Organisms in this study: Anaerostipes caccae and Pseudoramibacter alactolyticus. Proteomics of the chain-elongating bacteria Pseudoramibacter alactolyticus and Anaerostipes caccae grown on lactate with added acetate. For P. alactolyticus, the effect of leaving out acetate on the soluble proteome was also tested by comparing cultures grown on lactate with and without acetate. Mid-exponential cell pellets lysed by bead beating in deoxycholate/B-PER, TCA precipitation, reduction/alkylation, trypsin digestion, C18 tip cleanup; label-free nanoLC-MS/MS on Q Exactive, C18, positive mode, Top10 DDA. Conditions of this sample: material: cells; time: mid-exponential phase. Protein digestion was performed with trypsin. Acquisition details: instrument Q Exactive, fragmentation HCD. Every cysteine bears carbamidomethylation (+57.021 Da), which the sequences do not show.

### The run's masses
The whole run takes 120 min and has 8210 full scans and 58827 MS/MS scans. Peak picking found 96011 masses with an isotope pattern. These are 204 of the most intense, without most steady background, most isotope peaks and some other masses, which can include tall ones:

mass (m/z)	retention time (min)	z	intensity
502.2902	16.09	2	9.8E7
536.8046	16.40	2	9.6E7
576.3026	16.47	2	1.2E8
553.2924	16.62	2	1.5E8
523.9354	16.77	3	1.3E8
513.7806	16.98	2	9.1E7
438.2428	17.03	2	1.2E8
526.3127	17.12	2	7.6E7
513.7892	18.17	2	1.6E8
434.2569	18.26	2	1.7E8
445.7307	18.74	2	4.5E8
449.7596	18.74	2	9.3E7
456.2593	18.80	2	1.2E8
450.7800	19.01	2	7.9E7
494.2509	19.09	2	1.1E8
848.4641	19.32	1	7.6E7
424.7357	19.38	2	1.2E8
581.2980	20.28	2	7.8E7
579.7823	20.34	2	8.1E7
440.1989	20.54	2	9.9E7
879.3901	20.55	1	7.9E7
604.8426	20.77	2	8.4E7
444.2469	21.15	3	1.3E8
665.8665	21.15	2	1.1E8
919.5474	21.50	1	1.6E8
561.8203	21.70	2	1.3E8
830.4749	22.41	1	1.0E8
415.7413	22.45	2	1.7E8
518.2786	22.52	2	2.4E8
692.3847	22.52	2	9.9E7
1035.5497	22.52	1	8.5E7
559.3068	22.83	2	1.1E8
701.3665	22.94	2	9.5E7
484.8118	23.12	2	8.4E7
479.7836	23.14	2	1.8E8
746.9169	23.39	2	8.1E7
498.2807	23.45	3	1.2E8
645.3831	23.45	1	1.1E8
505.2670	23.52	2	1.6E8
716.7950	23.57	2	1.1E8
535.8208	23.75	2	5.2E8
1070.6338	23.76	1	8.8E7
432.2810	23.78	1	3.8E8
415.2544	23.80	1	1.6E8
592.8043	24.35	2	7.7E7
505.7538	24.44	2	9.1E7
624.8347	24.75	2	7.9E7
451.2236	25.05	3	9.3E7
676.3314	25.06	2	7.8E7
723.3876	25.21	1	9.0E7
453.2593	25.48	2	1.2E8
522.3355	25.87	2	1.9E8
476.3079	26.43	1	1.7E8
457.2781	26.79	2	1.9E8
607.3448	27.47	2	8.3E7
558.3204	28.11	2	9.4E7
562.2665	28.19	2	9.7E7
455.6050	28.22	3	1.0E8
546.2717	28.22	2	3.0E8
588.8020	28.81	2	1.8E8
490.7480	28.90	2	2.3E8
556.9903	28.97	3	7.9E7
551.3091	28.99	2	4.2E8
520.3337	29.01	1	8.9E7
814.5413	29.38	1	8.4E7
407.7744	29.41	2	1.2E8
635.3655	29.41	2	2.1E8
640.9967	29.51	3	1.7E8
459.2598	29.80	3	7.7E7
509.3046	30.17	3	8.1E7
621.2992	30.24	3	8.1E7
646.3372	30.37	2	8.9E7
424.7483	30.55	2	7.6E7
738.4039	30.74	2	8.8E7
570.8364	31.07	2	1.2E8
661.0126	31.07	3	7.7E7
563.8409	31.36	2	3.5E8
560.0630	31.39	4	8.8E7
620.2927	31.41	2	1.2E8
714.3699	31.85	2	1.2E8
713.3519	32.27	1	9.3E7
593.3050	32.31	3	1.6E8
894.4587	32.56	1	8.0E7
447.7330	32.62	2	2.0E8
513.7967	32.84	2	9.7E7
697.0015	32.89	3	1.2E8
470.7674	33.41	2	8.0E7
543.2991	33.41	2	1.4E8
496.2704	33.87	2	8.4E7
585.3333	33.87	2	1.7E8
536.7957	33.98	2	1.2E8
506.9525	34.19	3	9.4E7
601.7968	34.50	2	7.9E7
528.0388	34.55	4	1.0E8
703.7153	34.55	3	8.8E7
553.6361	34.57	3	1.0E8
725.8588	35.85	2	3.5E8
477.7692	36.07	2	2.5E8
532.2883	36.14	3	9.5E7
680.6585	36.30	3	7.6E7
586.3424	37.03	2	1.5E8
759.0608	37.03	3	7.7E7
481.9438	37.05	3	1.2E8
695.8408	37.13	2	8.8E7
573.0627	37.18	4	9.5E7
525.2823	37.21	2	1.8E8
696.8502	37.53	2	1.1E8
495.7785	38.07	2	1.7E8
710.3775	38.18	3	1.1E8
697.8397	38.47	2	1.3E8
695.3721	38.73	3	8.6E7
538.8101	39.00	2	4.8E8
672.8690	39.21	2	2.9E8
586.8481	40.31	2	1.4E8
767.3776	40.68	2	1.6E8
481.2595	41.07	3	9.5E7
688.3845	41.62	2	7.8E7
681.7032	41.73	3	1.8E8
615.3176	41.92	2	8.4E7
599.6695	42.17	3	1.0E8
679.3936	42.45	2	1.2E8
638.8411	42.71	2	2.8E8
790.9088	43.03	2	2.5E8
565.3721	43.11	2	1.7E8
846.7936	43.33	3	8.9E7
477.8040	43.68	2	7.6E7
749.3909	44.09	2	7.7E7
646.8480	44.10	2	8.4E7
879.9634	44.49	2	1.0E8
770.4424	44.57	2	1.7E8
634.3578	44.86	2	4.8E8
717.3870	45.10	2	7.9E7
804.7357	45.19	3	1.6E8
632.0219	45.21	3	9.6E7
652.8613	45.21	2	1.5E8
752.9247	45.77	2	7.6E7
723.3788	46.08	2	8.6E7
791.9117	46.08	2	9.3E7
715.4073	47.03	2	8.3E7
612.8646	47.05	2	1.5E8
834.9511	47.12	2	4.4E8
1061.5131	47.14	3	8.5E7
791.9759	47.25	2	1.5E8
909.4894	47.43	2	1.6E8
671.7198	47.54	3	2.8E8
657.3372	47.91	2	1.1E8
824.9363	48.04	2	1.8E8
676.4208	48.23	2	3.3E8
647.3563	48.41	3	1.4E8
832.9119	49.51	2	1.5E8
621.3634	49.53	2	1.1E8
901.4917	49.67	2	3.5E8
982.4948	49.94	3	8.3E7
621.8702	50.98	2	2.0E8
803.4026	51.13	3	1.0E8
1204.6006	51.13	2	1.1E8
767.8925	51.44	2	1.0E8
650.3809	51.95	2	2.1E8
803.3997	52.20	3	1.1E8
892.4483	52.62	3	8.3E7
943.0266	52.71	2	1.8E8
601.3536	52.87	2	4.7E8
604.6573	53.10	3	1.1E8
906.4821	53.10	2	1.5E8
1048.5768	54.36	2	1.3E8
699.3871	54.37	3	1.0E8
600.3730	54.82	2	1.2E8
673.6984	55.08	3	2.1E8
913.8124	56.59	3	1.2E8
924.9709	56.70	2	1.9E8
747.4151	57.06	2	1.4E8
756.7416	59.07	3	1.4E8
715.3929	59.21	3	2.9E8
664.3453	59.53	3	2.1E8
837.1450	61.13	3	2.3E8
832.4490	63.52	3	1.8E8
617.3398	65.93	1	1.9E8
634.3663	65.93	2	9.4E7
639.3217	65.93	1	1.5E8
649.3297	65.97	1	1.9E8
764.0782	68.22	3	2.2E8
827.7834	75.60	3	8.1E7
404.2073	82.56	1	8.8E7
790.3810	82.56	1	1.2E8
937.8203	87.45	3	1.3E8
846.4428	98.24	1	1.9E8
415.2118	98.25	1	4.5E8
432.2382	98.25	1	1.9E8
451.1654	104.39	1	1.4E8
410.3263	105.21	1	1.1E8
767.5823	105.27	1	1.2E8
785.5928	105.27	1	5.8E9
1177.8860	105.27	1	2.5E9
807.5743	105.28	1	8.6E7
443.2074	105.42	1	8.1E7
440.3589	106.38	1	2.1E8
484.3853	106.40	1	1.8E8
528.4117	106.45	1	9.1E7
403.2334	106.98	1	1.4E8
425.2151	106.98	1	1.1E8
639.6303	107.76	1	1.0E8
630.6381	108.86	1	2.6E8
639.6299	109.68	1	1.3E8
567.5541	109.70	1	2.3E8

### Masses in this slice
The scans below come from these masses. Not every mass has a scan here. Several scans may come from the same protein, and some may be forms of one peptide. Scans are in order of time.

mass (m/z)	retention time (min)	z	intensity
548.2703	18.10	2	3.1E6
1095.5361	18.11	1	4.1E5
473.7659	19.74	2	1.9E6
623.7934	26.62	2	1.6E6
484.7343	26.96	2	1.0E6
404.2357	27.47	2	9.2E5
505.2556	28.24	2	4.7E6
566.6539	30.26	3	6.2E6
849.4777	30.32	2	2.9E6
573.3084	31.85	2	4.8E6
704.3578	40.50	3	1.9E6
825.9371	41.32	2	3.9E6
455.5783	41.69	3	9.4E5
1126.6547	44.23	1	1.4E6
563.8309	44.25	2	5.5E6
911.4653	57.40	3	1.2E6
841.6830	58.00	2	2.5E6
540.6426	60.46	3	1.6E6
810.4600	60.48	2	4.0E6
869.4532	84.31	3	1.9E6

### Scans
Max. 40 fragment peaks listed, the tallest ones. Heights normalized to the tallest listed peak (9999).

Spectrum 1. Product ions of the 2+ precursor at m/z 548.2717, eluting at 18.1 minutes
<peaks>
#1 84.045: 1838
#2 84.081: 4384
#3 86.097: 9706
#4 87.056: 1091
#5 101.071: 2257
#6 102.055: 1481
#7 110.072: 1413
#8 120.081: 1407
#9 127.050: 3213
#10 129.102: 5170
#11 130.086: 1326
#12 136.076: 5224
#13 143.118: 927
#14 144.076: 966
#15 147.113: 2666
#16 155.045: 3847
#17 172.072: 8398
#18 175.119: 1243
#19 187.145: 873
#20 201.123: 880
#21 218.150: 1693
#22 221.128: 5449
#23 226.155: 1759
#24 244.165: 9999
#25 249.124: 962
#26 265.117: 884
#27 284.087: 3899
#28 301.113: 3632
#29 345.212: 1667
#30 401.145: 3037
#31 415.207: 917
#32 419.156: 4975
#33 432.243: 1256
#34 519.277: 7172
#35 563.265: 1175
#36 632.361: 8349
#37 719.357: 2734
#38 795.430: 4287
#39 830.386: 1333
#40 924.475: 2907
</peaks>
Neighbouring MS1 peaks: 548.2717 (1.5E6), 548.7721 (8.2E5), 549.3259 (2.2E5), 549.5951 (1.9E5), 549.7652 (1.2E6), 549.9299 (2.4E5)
Annotated peaks: 147.113 y1 +K; 244.165 y2 +P; 345.212 y3 +T; 432.243 y4 +S; 519.277 y5 +S; 632.361 y6 +L; 795.430 y7 +Y; 924.475 y8 +E; 172.072 b2 +GN; 301.113 b3 +E; 129.102 y1-18; 130.086 y1-17; 226.155 y2-18; 155.045 b2-17; 284.087 b3-17; 144.076 a2; 201.123 internal LS; 84.045 imm E-18; 84.081 imm K-17; 86.097 imm L/I; 87.056 imm N; 102.055 imm E; 136.076 imm Y
Peptide candidates:
* GNEYLSSTPK (high)
Protein: Glutamate--tRNA ligase (gltX, B0MJ99, Anaerostipes caccae)

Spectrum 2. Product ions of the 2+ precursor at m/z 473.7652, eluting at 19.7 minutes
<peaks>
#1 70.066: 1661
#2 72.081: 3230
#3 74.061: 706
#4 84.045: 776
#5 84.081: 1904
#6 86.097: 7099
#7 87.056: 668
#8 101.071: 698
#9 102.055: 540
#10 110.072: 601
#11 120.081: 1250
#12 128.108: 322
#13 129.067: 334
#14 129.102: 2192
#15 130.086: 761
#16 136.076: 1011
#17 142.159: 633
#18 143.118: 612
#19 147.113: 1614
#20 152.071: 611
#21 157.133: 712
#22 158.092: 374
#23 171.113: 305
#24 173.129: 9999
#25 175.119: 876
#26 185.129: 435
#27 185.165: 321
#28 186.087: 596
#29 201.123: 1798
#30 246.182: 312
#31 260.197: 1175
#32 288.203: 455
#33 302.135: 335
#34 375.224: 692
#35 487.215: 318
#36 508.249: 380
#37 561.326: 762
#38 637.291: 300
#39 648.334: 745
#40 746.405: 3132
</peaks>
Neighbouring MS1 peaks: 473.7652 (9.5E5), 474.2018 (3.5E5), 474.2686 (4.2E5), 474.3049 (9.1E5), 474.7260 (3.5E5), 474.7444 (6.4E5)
Annotated peaks: 147.113 y1 +K; 260.197 y2 +I; 375.224 y3 +D; 561.326 y5 +SV; 746.405 y7 +GQ; 201.123 b2 +SI; 129.102 y1-18; 130.086 y1-17; 173.129 a2; 143.118 internal IG-28; 158.092 internal GQ-28; 171.113 internal IG; 186.087 internal GQ; 302.135 internal SVD; 72.081 imm V; 84.045 imm Q-17; 84.081 imm K-17; 86.097 imm L/I; 101.071 imm Q
Peptide candidates:
* SIGQSVDIK (high)
Protein: Ribosome maturation factor RimP (rimP, B0MD28, Anaerostipes caccae)

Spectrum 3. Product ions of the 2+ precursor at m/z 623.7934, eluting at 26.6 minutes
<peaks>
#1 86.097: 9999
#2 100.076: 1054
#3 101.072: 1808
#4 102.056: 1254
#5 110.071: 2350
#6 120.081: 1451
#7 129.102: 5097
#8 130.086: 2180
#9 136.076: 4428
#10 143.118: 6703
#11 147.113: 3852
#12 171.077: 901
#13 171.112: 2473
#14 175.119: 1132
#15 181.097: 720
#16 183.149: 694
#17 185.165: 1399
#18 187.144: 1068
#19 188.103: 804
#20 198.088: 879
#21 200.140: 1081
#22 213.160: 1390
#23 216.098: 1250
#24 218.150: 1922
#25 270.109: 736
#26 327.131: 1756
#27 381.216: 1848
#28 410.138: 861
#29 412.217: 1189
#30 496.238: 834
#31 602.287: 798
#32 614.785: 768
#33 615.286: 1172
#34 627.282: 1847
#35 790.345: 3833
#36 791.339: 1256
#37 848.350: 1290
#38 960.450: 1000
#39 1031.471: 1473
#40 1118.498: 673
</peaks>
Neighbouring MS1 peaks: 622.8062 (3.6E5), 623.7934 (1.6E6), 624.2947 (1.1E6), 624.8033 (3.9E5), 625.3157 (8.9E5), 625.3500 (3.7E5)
Annotated peaks: 147.113 y1 +K; 218.150 y2 +A; 381.216 y3 +Y; 496.238 y4 +D; 627.282 y5 +M; 790.345 y6 +Y; 960.450 y8 +GI; 216.098 b2 +QS; 129.102 y1-18; 130.086 y1-17; 200.140 y2-18; 198.088 b2-18; 270.109 b3-17; 327.131 b4-17; 101.072 a1; 188.103 a2; 614.785 parent-18^2; 143.118 internal GI-28; 171.112 internal GI; 410.138 internal YMD; 86.097 imm L/I; 136.076 imm Y
Peptide candidates:
* QSAGIYMDYAK (high)
Protein: Glutamate--tRNA ligase (gltX, B0MJ99, Anaerostipes caccae)

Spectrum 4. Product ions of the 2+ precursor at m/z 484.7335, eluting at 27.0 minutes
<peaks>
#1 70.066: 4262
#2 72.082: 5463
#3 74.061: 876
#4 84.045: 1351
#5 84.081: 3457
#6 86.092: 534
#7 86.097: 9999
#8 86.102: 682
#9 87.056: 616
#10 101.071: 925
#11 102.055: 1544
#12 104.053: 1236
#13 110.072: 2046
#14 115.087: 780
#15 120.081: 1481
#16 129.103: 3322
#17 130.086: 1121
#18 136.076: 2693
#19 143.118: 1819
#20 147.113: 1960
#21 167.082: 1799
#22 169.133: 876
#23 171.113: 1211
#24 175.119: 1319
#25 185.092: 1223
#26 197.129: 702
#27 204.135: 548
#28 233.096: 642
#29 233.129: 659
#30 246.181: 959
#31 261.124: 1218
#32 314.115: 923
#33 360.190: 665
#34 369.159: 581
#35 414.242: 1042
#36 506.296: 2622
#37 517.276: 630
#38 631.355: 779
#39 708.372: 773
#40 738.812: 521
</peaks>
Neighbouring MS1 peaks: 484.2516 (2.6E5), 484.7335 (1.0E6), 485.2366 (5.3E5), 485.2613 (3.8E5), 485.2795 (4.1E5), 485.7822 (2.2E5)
Annotated peaks: 147.113 y1 +K; 246.181 y2 +V; 506.296 y4 +PY; 708.372 y6 +AM; 129.103 y1-18; 130.086 y1-17; 314.115 b3-18; 102.055 a1; 233.096 a2; 360.190 internal PYV; 70.066 imm P; 72.082 imm V; 84.045 imm E-18; 84.081 imm K-17; 104.053 imm M; 136.076 imm Y
Peptide candidates:
* EMAMPYVK (high)
Protein: Glutamate--tRNA ligase (gltX, B0MJ99, Anaerostipes caccae)

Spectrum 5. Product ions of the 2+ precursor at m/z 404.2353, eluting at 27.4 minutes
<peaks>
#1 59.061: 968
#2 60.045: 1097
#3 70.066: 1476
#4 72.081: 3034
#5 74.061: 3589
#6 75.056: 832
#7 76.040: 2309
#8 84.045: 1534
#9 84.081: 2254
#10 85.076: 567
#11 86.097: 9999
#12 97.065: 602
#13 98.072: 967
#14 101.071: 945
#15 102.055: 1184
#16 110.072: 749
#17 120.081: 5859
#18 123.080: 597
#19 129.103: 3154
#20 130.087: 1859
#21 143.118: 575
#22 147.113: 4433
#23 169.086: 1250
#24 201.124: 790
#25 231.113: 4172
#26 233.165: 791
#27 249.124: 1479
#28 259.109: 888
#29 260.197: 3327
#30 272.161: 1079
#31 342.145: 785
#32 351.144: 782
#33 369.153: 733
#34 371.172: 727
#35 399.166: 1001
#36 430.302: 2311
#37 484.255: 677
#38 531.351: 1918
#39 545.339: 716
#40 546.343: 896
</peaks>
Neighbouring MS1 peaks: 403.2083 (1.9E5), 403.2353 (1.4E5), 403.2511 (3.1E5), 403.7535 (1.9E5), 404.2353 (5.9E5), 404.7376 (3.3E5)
Annotated peaks: 147.113 y1 +K; 260.197 y2 +L; 430.302 y4 +GI; 531.351 y5 +T; 129.103 y1-18; 130.087 y1-17; 259.109 b2-18; 102.055 a1; 249.124 a2; 272.161 internal TGI; 74.061 imm T; 84.045 imm E-18; 84.081 imm K-17; 86.097 imm L/I; 120.081 imm F
Peptide candidates:
* EFTGILK (medium)
Protein: Ribosome maturation factor RimP (rimP, B0MD28, Anaerostipes caccae), if the peptide is right

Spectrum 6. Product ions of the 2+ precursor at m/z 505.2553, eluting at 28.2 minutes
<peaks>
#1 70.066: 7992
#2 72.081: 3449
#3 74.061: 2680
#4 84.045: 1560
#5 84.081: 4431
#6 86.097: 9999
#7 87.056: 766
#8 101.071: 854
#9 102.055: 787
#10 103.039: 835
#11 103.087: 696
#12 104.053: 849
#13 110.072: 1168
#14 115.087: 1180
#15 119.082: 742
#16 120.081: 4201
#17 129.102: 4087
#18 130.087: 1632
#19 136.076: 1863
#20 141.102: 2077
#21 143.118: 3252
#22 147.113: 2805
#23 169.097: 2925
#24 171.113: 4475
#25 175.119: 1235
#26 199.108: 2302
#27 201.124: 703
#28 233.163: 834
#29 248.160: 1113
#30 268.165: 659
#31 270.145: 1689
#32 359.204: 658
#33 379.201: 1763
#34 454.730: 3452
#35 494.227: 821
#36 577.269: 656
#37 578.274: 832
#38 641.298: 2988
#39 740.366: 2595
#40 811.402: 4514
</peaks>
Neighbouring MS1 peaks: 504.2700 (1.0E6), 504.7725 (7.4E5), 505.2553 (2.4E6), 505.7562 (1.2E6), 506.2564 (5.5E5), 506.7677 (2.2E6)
Annotated peaks: 147.113 y1 +K; 248.160 y2 +T; 379.201 y3 +M; 494.227 y4 +D; 641.298 y5 +F; 740.366 y6 +V; 811.402 y7 +A; 454.730 y8^2 +P; 199.108 b2 +TP; 270.145 b3 +A; 129.102 y1-18; 130.087 y1-17; 74.061 a1; 171.113 a2; 141.102 internal PA-28; 169.097 internal PA; 268.165 internal PAV; 70.066 imm P; 72.081 imm V; 84.081 imm K-17; 104.053 imm M; 120.081 imm F
Peptide candidates:
* TPAVFDMTK (high)
Protein: Glutamate--tRNA ligase (gltX, B0MJ99, Anaerostipes caccae)

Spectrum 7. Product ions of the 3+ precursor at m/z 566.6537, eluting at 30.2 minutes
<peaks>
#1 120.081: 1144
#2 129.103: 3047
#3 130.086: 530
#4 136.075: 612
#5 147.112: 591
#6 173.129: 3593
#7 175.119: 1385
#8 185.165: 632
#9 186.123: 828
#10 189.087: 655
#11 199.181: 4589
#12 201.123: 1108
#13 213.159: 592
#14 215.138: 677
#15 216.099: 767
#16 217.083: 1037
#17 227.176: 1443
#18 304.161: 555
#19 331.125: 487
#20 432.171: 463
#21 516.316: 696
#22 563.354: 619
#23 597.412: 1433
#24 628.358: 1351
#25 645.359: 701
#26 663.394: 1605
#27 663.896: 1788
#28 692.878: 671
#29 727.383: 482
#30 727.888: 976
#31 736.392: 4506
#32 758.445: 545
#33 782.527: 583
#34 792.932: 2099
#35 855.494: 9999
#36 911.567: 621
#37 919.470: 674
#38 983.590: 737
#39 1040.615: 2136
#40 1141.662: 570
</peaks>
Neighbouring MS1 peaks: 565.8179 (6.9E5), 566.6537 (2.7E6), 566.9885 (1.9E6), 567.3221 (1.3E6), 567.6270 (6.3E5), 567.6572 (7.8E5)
Annotated peaks: 175.119 y1 +R; 304.161 y2 +E; 516.316 y4 +VI; 645.359 y5 +E; 758.445 y6 +L; 855.494 y7 +P; 983.590 y8 +K; 1040.615 y9 +G; 1141.662 y10 +T; 628.358 y11^2 +N; 692.878 y12^2 +E; 736.392 y13^2 +S; 792.932 y14^2 +L; 227.176 b2 +IL; 727.383 y13-18^2; 727.888 y13-17^2; 199.181 a2; 173.129 internal LS-28; 185.165 internal VI-28; 186.123 internal GK; 189.087 internal SE-28; 201.123 internal LS; 213.159 internal VI; 216.099 internal NT; 217.083 internal SE; 331.125 internal SEN; 432.171 internal SENT
Peptide candidates:
* ILSENTGKPLEVIER (high)
Protein: ATP-dependent Clp protease proteolytic subunit (clpP, B0MBM2, Anaerostipes caccae)

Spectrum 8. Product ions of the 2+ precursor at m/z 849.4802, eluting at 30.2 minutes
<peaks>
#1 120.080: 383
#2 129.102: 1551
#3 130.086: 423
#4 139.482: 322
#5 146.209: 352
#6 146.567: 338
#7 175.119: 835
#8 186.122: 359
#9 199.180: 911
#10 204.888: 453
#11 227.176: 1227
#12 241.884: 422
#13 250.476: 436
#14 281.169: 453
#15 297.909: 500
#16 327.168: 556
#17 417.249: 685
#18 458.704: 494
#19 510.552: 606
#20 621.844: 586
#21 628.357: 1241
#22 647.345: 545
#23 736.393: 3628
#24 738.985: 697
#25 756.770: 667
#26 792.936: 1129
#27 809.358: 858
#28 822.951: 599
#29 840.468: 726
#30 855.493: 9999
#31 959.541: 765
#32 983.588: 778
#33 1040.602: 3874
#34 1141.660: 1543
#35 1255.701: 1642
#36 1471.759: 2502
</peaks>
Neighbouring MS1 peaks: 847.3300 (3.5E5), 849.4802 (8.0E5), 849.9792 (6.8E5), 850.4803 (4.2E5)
Same neutral mass as scan 7, in a different charge state and at about the same time. The peaks in common include scan 7's y1, y7, y8, y9, y10, y11^2, y13^2 and y14^2.
Annotated peaks: 175.119 y1 +R; 417.249 y3 +IE; 855.493 y7; 983.588 y8 +K; 1040.602 y9 +G; 1141.660 y10 +T; 1255.701 y11 +N; 628.357 y11^2; 736.393 y13^2 +SE; 792.936 y14^2 +L; 227.176 b2 +IL; 199.180 a2; 840.468 parent-18^2; 186.122 internal GK
Peptide candidates:
* ILSENTGKPLEVIER (high)
Protein: ATP-dependent Clp protease proteolytic subunit (clpP, B0MBM2, Anaerostipes caccae)

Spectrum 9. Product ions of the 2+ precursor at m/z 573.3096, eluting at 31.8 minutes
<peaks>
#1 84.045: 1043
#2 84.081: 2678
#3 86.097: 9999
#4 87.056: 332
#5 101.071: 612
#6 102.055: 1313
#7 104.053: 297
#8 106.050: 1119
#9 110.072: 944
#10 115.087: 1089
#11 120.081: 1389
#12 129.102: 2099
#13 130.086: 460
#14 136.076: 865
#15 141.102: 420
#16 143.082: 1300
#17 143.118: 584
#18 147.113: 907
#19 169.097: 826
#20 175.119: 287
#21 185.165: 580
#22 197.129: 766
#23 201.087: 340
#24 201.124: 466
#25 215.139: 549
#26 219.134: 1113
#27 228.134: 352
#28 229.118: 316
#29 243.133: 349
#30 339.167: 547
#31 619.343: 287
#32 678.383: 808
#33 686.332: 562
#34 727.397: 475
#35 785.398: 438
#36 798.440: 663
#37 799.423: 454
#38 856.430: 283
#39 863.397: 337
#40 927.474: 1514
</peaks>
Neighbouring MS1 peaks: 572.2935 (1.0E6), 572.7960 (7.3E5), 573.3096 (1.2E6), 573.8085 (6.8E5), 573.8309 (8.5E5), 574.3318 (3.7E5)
Annotated peaks: 106.050 y1 +S; 219.134 y2 +L; 143.082 b2 +AA; 727.397 b7; 798.440 b8 +A; 927.474 b9 +E; 201.124 y2-18; 339.167 b4-18; 115.087 a2; 201.087 internal EA; 215.139 internal LE-28; 243.133 internal LE; 84.045 imm E-18; 84.081 imm K-17; 86.097 imm L/I; 102.055 imm E
Peptide candidates:
* AAVDKLEAELS (high)
Protein: Glutamate--tRNA ligase (gltX, B0MJ99, Anaerostipes caccae)

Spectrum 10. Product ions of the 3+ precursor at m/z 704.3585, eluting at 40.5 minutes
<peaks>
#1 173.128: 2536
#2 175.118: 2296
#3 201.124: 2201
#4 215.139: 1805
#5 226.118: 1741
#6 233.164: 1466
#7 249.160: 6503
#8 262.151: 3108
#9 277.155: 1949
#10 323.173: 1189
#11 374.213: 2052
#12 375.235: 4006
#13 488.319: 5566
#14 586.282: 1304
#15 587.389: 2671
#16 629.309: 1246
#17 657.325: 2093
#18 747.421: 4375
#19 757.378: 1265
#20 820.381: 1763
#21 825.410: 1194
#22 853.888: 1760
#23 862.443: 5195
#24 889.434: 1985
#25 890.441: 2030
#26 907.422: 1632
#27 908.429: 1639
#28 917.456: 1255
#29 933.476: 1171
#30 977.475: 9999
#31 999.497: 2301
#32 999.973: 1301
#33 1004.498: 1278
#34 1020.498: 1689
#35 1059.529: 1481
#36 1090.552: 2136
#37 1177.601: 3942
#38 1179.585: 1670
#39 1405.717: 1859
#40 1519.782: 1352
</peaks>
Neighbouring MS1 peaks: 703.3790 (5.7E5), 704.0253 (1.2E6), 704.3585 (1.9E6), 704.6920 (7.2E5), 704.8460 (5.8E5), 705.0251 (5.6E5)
Annotated peaks: 175.118 y1 +R; 262.151 y2 +S; 375.235 y3 +I; 488.319 y4 +L; 587.389 y5 +V; 747.421 y6 +C; 374.213 y6^2; 862.443 y7 +D; 977.475 y8 +D; 1090.552 y9 +I; 1177.601 y10 +S; 917.456 y17^2; 277.155 b2 +IY; 820.381 b8; 933.476 b9 +I; 1020.498 b10 +S; 249.160 a2; 173.128 internal IS-28; 201.124 internal IS
Peptide candidates:
* IYADKDGGISIDDCVLISR picked at isotope +1 (high)
Protein: Ribosome maturation factor RimP (rimP, B0MD28, Anaerostipes caccae)

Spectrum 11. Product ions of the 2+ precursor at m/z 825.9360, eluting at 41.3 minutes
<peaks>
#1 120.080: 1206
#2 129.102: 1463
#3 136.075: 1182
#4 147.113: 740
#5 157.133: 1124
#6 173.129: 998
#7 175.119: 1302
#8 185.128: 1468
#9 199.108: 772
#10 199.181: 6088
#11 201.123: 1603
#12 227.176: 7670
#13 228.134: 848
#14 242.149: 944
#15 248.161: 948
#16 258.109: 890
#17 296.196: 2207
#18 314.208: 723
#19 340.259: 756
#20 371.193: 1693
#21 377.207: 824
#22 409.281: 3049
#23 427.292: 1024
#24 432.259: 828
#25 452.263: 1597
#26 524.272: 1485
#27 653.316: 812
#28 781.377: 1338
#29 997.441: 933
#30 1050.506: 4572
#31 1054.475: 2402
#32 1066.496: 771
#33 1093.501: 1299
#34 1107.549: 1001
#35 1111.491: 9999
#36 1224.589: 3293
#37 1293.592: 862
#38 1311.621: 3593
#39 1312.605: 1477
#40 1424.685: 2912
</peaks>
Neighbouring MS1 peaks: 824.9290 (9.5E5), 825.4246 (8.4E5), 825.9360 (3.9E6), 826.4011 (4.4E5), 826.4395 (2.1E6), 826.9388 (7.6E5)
Annotated peaks: 147.113 y1 +K; 248.161 y2 +T; 377.207 y3 +E; 524.272 y4 +F; 653.316 y5 +E; 781.377 y6 +Q; 997.441 y8 +TD; 1054.475 y9 +G; 1111.491 y10 +G; 1224.589 y11 +I; 1311.621 y12 +S; 1424.685 y13 +L; 227.176 b2 +II; 340.259 b3 +L; 427.292 b4 +S; 129.102 y1-18; 1293.592 y12-18; 409.281 b4-18; 199.181 a2; 173.129 internal LS-28; 201.123 internal LS; 228.134 internal IGG; 258.109 internal QE; 296.196 internal ILS-18; 314.208 internal ILS; 120.080 imm F
Peptide candidates:
* IILSIGGTDQEFETK (high)
Protein: Ribosome maturation factor RimP (rimP, B0MD28, Anaerostipes caccae)

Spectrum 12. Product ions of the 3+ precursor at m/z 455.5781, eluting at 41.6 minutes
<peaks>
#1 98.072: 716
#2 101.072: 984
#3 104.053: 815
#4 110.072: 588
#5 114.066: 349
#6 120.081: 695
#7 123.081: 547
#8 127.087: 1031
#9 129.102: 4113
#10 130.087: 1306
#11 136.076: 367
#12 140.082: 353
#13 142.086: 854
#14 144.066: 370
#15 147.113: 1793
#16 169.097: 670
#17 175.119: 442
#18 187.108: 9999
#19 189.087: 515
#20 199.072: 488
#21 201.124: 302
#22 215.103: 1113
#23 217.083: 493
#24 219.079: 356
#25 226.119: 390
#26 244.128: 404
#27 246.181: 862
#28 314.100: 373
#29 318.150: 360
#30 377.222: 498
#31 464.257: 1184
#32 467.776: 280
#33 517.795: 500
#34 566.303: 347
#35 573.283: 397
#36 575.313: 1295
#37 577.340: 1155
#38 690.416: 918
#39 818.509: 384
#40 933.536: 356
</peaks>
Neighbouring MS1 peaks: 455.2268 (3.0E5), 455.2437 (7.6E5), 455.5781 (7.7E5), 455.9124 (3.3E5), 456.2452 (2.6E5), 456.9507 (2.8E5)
Annotated peaks: 147.113 y1 +K; 246.181 y2 +V; 377.222 y3 +M; 464.257 y4 +S; 577.340 y5 +L; 690.416 y6 +I; 818.509 y7 +K; 933.536 y8 +D; 517.795 y9^2 +T; 575.313 y10^2 +D; 215.103 b2 +DV; 129.102 y1-18; 130.087 y1-17; 566.303 y10-18^2; 187.108 a2; 189.087 internal DT-28; 199.072 internal DT-18; 201.124 internal LS; 217.083 internal DT; 219.079 internal SM; 244.128 internal DK; 318.150 internal SMV; 104.053 imm M
Peptide candidates:
* DVDTDKILSMVK picked at isotope +1 (high)
Protein: Glutamate--tRNA ligase (gltX, B0MJ99, Anaerostipes caccae)

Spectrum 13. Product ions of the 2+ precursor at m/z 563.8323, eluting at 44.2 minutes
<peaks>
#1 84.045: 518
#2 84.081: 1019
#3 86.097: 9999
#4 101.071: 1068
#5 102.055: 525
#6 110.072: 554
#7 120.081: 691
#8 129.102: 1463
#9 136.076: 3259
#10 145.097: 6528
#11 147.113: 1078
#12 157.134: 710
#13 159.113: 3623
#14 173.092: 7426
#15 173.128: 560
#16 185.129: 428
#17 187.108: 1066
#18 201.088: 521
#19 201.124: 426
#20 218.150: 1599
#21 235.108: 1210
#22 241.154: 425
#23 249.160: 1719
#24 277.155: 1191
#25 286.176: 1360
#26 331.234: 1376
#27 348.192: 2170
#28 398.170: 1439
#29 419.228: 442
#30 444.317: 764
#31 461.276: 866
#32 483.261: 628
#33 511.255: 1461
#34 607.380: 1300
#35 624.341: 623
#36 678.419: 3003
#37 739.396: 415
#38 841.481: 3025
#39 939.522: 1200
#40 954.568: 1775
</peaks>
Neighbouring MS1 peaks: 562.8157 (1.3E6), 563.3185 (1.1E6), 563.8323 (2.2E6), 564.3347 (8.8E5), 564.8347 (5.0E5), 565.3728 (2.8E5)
Annotated peaks: 147.113 y1 +K; 218.150 y2 +A; 331.234 y3 +I; 444.317 y4 +L; 607.380 y5 +Y; 678.419 y6 +A; 841.481 y7 +Y; 954.568 y8 +L; 173.092 b2 +TA; 286.176 b3 +L; 129.102 y1-18; 201.124 y2-17; 145.097 a2; 157.134 internal AL-28; 185.129 internal AL; 235.108 internal YA; 249.160 internal LY-28; 277.155 internal LY; 348.192 internal ALY; 398.170 internal YAY; 419.228 internal ALYA; 461.276 internal AYLI; 511.255 internal LYAY; 84.081 imm K-17; 86.097 imm L/I; 136.076 imm Y
Peptide candidates:
* TALYAYLIAK (high)
Protein: Glutamate--tRNA ligase (gltX, B0MJ99, Anaerostipes caccae)

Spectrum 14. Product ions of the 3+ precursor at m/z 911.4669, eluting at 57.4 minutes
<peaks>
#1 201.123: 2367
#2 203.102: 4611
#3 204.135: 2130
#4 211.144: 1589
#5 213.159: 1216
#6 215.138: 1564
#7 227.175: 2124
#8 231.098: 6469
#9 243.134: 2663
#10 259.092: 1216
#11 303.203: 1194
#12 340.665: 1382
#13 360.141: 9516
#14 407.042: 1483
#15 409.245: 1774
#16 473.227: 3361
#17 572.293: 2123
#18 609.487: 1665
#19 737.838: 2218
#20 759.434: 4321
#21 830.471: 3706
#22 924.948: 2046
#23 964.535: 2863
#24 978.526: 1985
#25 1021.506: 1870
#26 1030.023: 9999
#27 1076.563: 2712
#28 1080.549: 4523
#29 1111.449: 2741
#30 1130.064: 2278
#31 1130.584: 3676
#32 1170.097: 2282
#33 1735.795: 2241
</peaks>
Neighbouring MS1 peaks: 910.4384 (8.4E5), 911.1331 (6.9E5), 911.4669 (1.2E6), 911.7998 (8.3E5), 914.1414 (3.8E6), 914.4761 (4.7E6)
Annotated peaks: 409.245 y3 +YVK; 964.535 y8; 924.948 y15^2; 1030.023 y17^2 +PI; 1080.549 y18^2 +T; 231.098 b2 +TE; 360.141 b3 +E; 473.227 b4 +L; 572.293 b5 +V; 1076.563 y9-17; 1021.506 y17-17^2; 203.102 a2; 201.123 internal VT; 211.144 internal PI; 213.159 internal LV; 215.138 internal EL-28; 227.175 internal II; 243.134 internal EL; 259.092 internal EE
Peptide candidates:
* TEELVTPIIDENHFELVDVEYVK picked at isotope +1 (fairly high)
Protein: Ribosome maturation factor RimP (rimP, B0MD28, Anaerostipes caccae)

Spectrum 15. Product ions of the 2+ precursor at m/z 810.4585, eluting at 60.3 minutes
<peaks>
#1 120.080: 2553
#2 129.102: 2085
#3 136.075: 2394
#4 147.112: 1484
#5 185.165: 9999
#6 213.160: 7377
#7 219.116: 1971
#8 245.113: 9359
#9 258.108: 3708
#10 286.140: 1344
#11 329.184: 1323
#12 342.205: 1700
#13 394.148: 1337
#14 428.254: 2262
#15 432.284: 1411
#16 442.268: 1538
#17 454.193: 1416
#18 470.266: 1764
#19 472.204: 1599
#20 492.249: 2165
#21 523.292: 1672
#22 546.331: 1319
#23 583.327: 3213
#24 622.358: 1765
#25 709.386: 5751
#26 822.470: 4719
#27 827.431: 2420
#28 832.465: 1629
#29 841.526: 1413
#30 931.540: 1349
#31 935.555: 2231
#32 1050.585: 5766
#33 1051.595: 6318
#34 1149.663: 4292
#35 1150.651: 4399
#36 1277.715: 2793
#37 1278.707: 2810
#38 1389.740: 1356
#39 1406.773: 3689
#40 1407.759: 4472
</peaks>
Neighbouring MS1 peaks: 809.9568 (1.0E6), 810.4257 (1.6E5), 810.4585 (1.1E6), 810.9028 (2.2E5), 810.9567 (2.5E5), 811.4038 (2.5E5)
Annotated peaks: 147.112 y1 +K; 432.284 y4 +TLA; 546.331 y5 +N; 709.386 y6 +Y; 822.470 y7 +I; 935.555 y8 +I; 1050.585 y9 +D; 1149.663 y10 +V; 1277.715 y12 +GA; 1406.773 y13 +E; 213.160 b2 +LV; 342.205 b3 +E; 470.266 b5 +GA; 129.102 y1-18; 1389.740 y13-17; 185.165 a2; 442.268 a5; 258.108 internal EGA; 286.140 internal VEG; 329.184 internal NTL; 492.249 internal IYNT; 136.075 imm Y; 1051.595 y9 13C
Peptide candidates:
* LVEGAVDIIYNTLAK picked at isotope +1 (high)
Protein: Glutamate--tRNA ligase (gltX, B0MJ99, Anaerostipes caccae)

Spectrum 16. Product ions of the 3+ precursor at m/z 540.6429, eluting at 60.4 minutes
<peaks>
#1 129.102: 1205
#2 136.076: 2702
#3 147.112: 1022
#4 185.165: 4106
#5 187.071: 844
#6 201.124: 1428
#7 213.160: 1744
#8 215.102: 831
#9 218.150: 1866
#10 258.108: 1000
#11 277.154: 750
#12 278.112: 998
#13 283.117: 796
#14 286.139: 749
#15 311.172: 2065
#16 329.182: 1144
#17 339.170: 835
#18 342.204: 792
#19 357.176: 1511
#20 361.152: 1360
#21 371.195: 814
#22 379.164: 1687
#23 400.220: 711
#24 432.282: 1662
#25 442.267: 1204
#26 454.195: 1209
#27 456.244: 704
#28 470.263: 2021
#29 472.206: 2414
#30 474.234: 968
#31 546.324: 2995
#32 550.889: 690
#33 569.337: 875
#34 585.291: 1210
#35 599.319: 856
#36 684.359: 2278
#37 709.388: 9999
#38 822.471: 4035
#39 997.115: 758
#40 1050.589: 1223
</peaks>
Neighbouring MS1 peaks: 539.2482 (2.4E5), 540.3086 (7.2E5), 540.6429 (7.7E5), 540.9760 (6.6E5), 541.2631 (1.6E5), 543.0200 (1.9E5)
Annotated peaks: 147.112 y1 +K; 218.150 y2 +A; 432.282 y4 +TL; 546.324 y5 +N; 709.388 y6 +Y; 822.471 y7 +I; 1050.589 y9 +DI; 213.160 b2 +LV; 342.204 b3 +E; 470.263 b5 +GA; 569.337 b6 +V; 684.359 b7 +D; 129.102 y1-18; 201.124 y2-17; 185.165 a2; 442.267 a5; 187.071 internal EG; 215.102 internal VD; 258.108 internal EGA; 277.154 internal IY; 278.112 internal YN; 286.139 internal VEG; 311.172 internal NTL-18; 329.182 internal NTL; 357.176 internal VEGA; 361.152 internal YNT-18; 379.164 internal YNT; 400.220 internal NTLA; 136.076 imm Y
Peptide candidates:
* LVEGAVDIIYNTLAK picked at isotope +1 (high)
Protein: Glutamate--tRNA ligase (gltX, B0MJ99, Anaerostipes caccae)

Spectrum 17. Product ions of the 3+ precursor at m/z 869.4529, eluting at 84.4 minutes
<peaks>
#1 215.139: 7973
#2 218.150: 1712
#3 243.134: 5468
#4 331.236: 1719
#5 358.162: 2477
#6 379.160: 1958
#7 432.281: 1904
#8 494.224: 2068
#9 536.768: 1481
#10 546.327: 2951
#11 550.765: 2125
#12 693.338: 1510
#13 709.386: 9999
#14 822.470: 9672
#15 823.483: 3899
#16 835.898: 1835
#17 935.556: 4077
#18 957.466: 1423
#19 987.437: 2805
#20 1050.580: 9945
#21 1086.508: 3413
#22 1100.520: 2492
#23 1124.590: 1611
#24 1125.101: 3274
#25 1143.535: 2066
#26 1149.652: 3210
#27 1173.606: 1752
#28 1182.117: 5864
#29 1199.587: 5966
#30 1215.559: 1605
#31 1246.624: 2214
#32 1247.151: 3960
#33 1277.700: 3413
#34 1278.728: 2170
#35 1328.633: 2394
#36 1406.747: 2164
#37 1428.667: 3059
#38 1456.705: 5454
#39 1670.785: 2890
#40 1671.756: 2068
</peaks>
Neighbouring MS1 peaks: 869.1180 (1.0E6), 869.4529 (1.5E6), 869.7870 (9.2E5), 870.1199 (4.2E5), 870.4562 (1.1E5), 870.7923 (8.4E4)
Annotated peaks: 218.150 y2 +AK; 331.236 y3 +L; 432.281 y4 +T; 546.327 y5 +N; 709.386 y6 +Y; 822.470 y7 +I; 935.556 y8 +I; 1050.580 y9 +D; 1149.652 y10 +V; 1277.700 y12 +GA; 1406.747 y13 +E; 1124.590 y20^2; 1182.117 y21^2 +D; 1246.624 y22^2 +E; 243.134 b2 +IE; 358.162 b3 +D; 987.437 b8; 494.224 b8^2; 1100.520 b9 +L; 550.765 b9^2; 1199.587 b10 +V; 1328.633 b11 +E; 693.338 b12^2 +G; 1456.705 b13 +A; 1670.785 b15 +VD; 835.898 b15^2; 1173.606 y21-17^2; 215.139 a2; 379.160 internal YNT; 1125.101 y20^2 13C
Peptide candidates:
* IEDTDQERLVEGAVDIIYNTLAK picked at isotope +1 (high)
Protein: Glutamate--tRNA ligase (gltX, B0MJ99, Anaerostipes caccae)

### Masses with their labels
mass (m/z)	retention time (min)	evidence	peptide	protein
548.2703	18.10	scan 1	GNEYLSSTPK	gltX
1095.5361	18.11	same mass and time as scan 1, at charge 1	GNEYLSSTPK	gltX
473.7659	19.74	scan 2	SIGQSVDIK	rimP
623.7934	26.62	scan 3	QSAGIYMDYAK	gltX
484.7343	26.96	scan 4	EMAMPYVK	gltX
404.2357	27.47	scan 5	EFTGILK (uncertain)	rimP, if the peptide is right
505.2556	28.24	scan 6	TPAVFDMTK	gltX
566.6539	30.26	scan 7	ILSENTGKPLEVIER	clpP
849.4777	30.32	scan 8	ILSENTGKPLEVIER	clpP
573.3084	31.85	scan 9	AAVDKLEAELS	gltX
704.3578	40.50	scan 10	IYADKDGGISIDDCVLISR picked at isotope +1	rimP
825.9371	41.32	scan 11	IILSIGGTDQEFETK	rimP
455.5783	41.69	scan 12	DVDTDKILSMVK picked at isotope +1	gltX
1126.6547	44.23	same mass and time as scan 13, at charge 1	TALYAYLIAK	gltX
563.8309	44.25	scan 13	TALYAYLIAK	gltX
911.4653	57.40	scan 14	TEELVTPIIDENHFELVDVEYVK picked at isotope +1	rimP
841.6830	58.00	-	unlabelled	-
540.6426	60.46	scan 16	LVEGAVDIIYNTLAK picked at isotope +1	gltX
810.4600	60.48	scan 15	LVEGAVDIIYNTLAK picked at isotope +1	gltX
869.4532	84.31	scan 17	IEDTDQERLVEGAVDIIYNTLAK picked at isotope +1	gltX

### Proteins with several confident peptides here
- Scans 1, 3, 4, 6, 9, 12, 13, 15, 16 and 17: 9 peptides of Glutamate--tRNA ligase (gltX, B0MJ99, Anaerostipes caccae). These scans cover residues 8-17, 27-49, 73-83, 200-209, 295-303, 322-329, 335-346 and 461-471 of its 471 residues.
- Scans 2, 10, 11 and 14: 4 peptides of Ribosome maturation factor RimP (rimP, B0MD28, Anaerostipes caccae). These scans cover residues 28-50, 59-77, 115-123 and 146-160 of its 171 residues. Scan 5 may belong here too.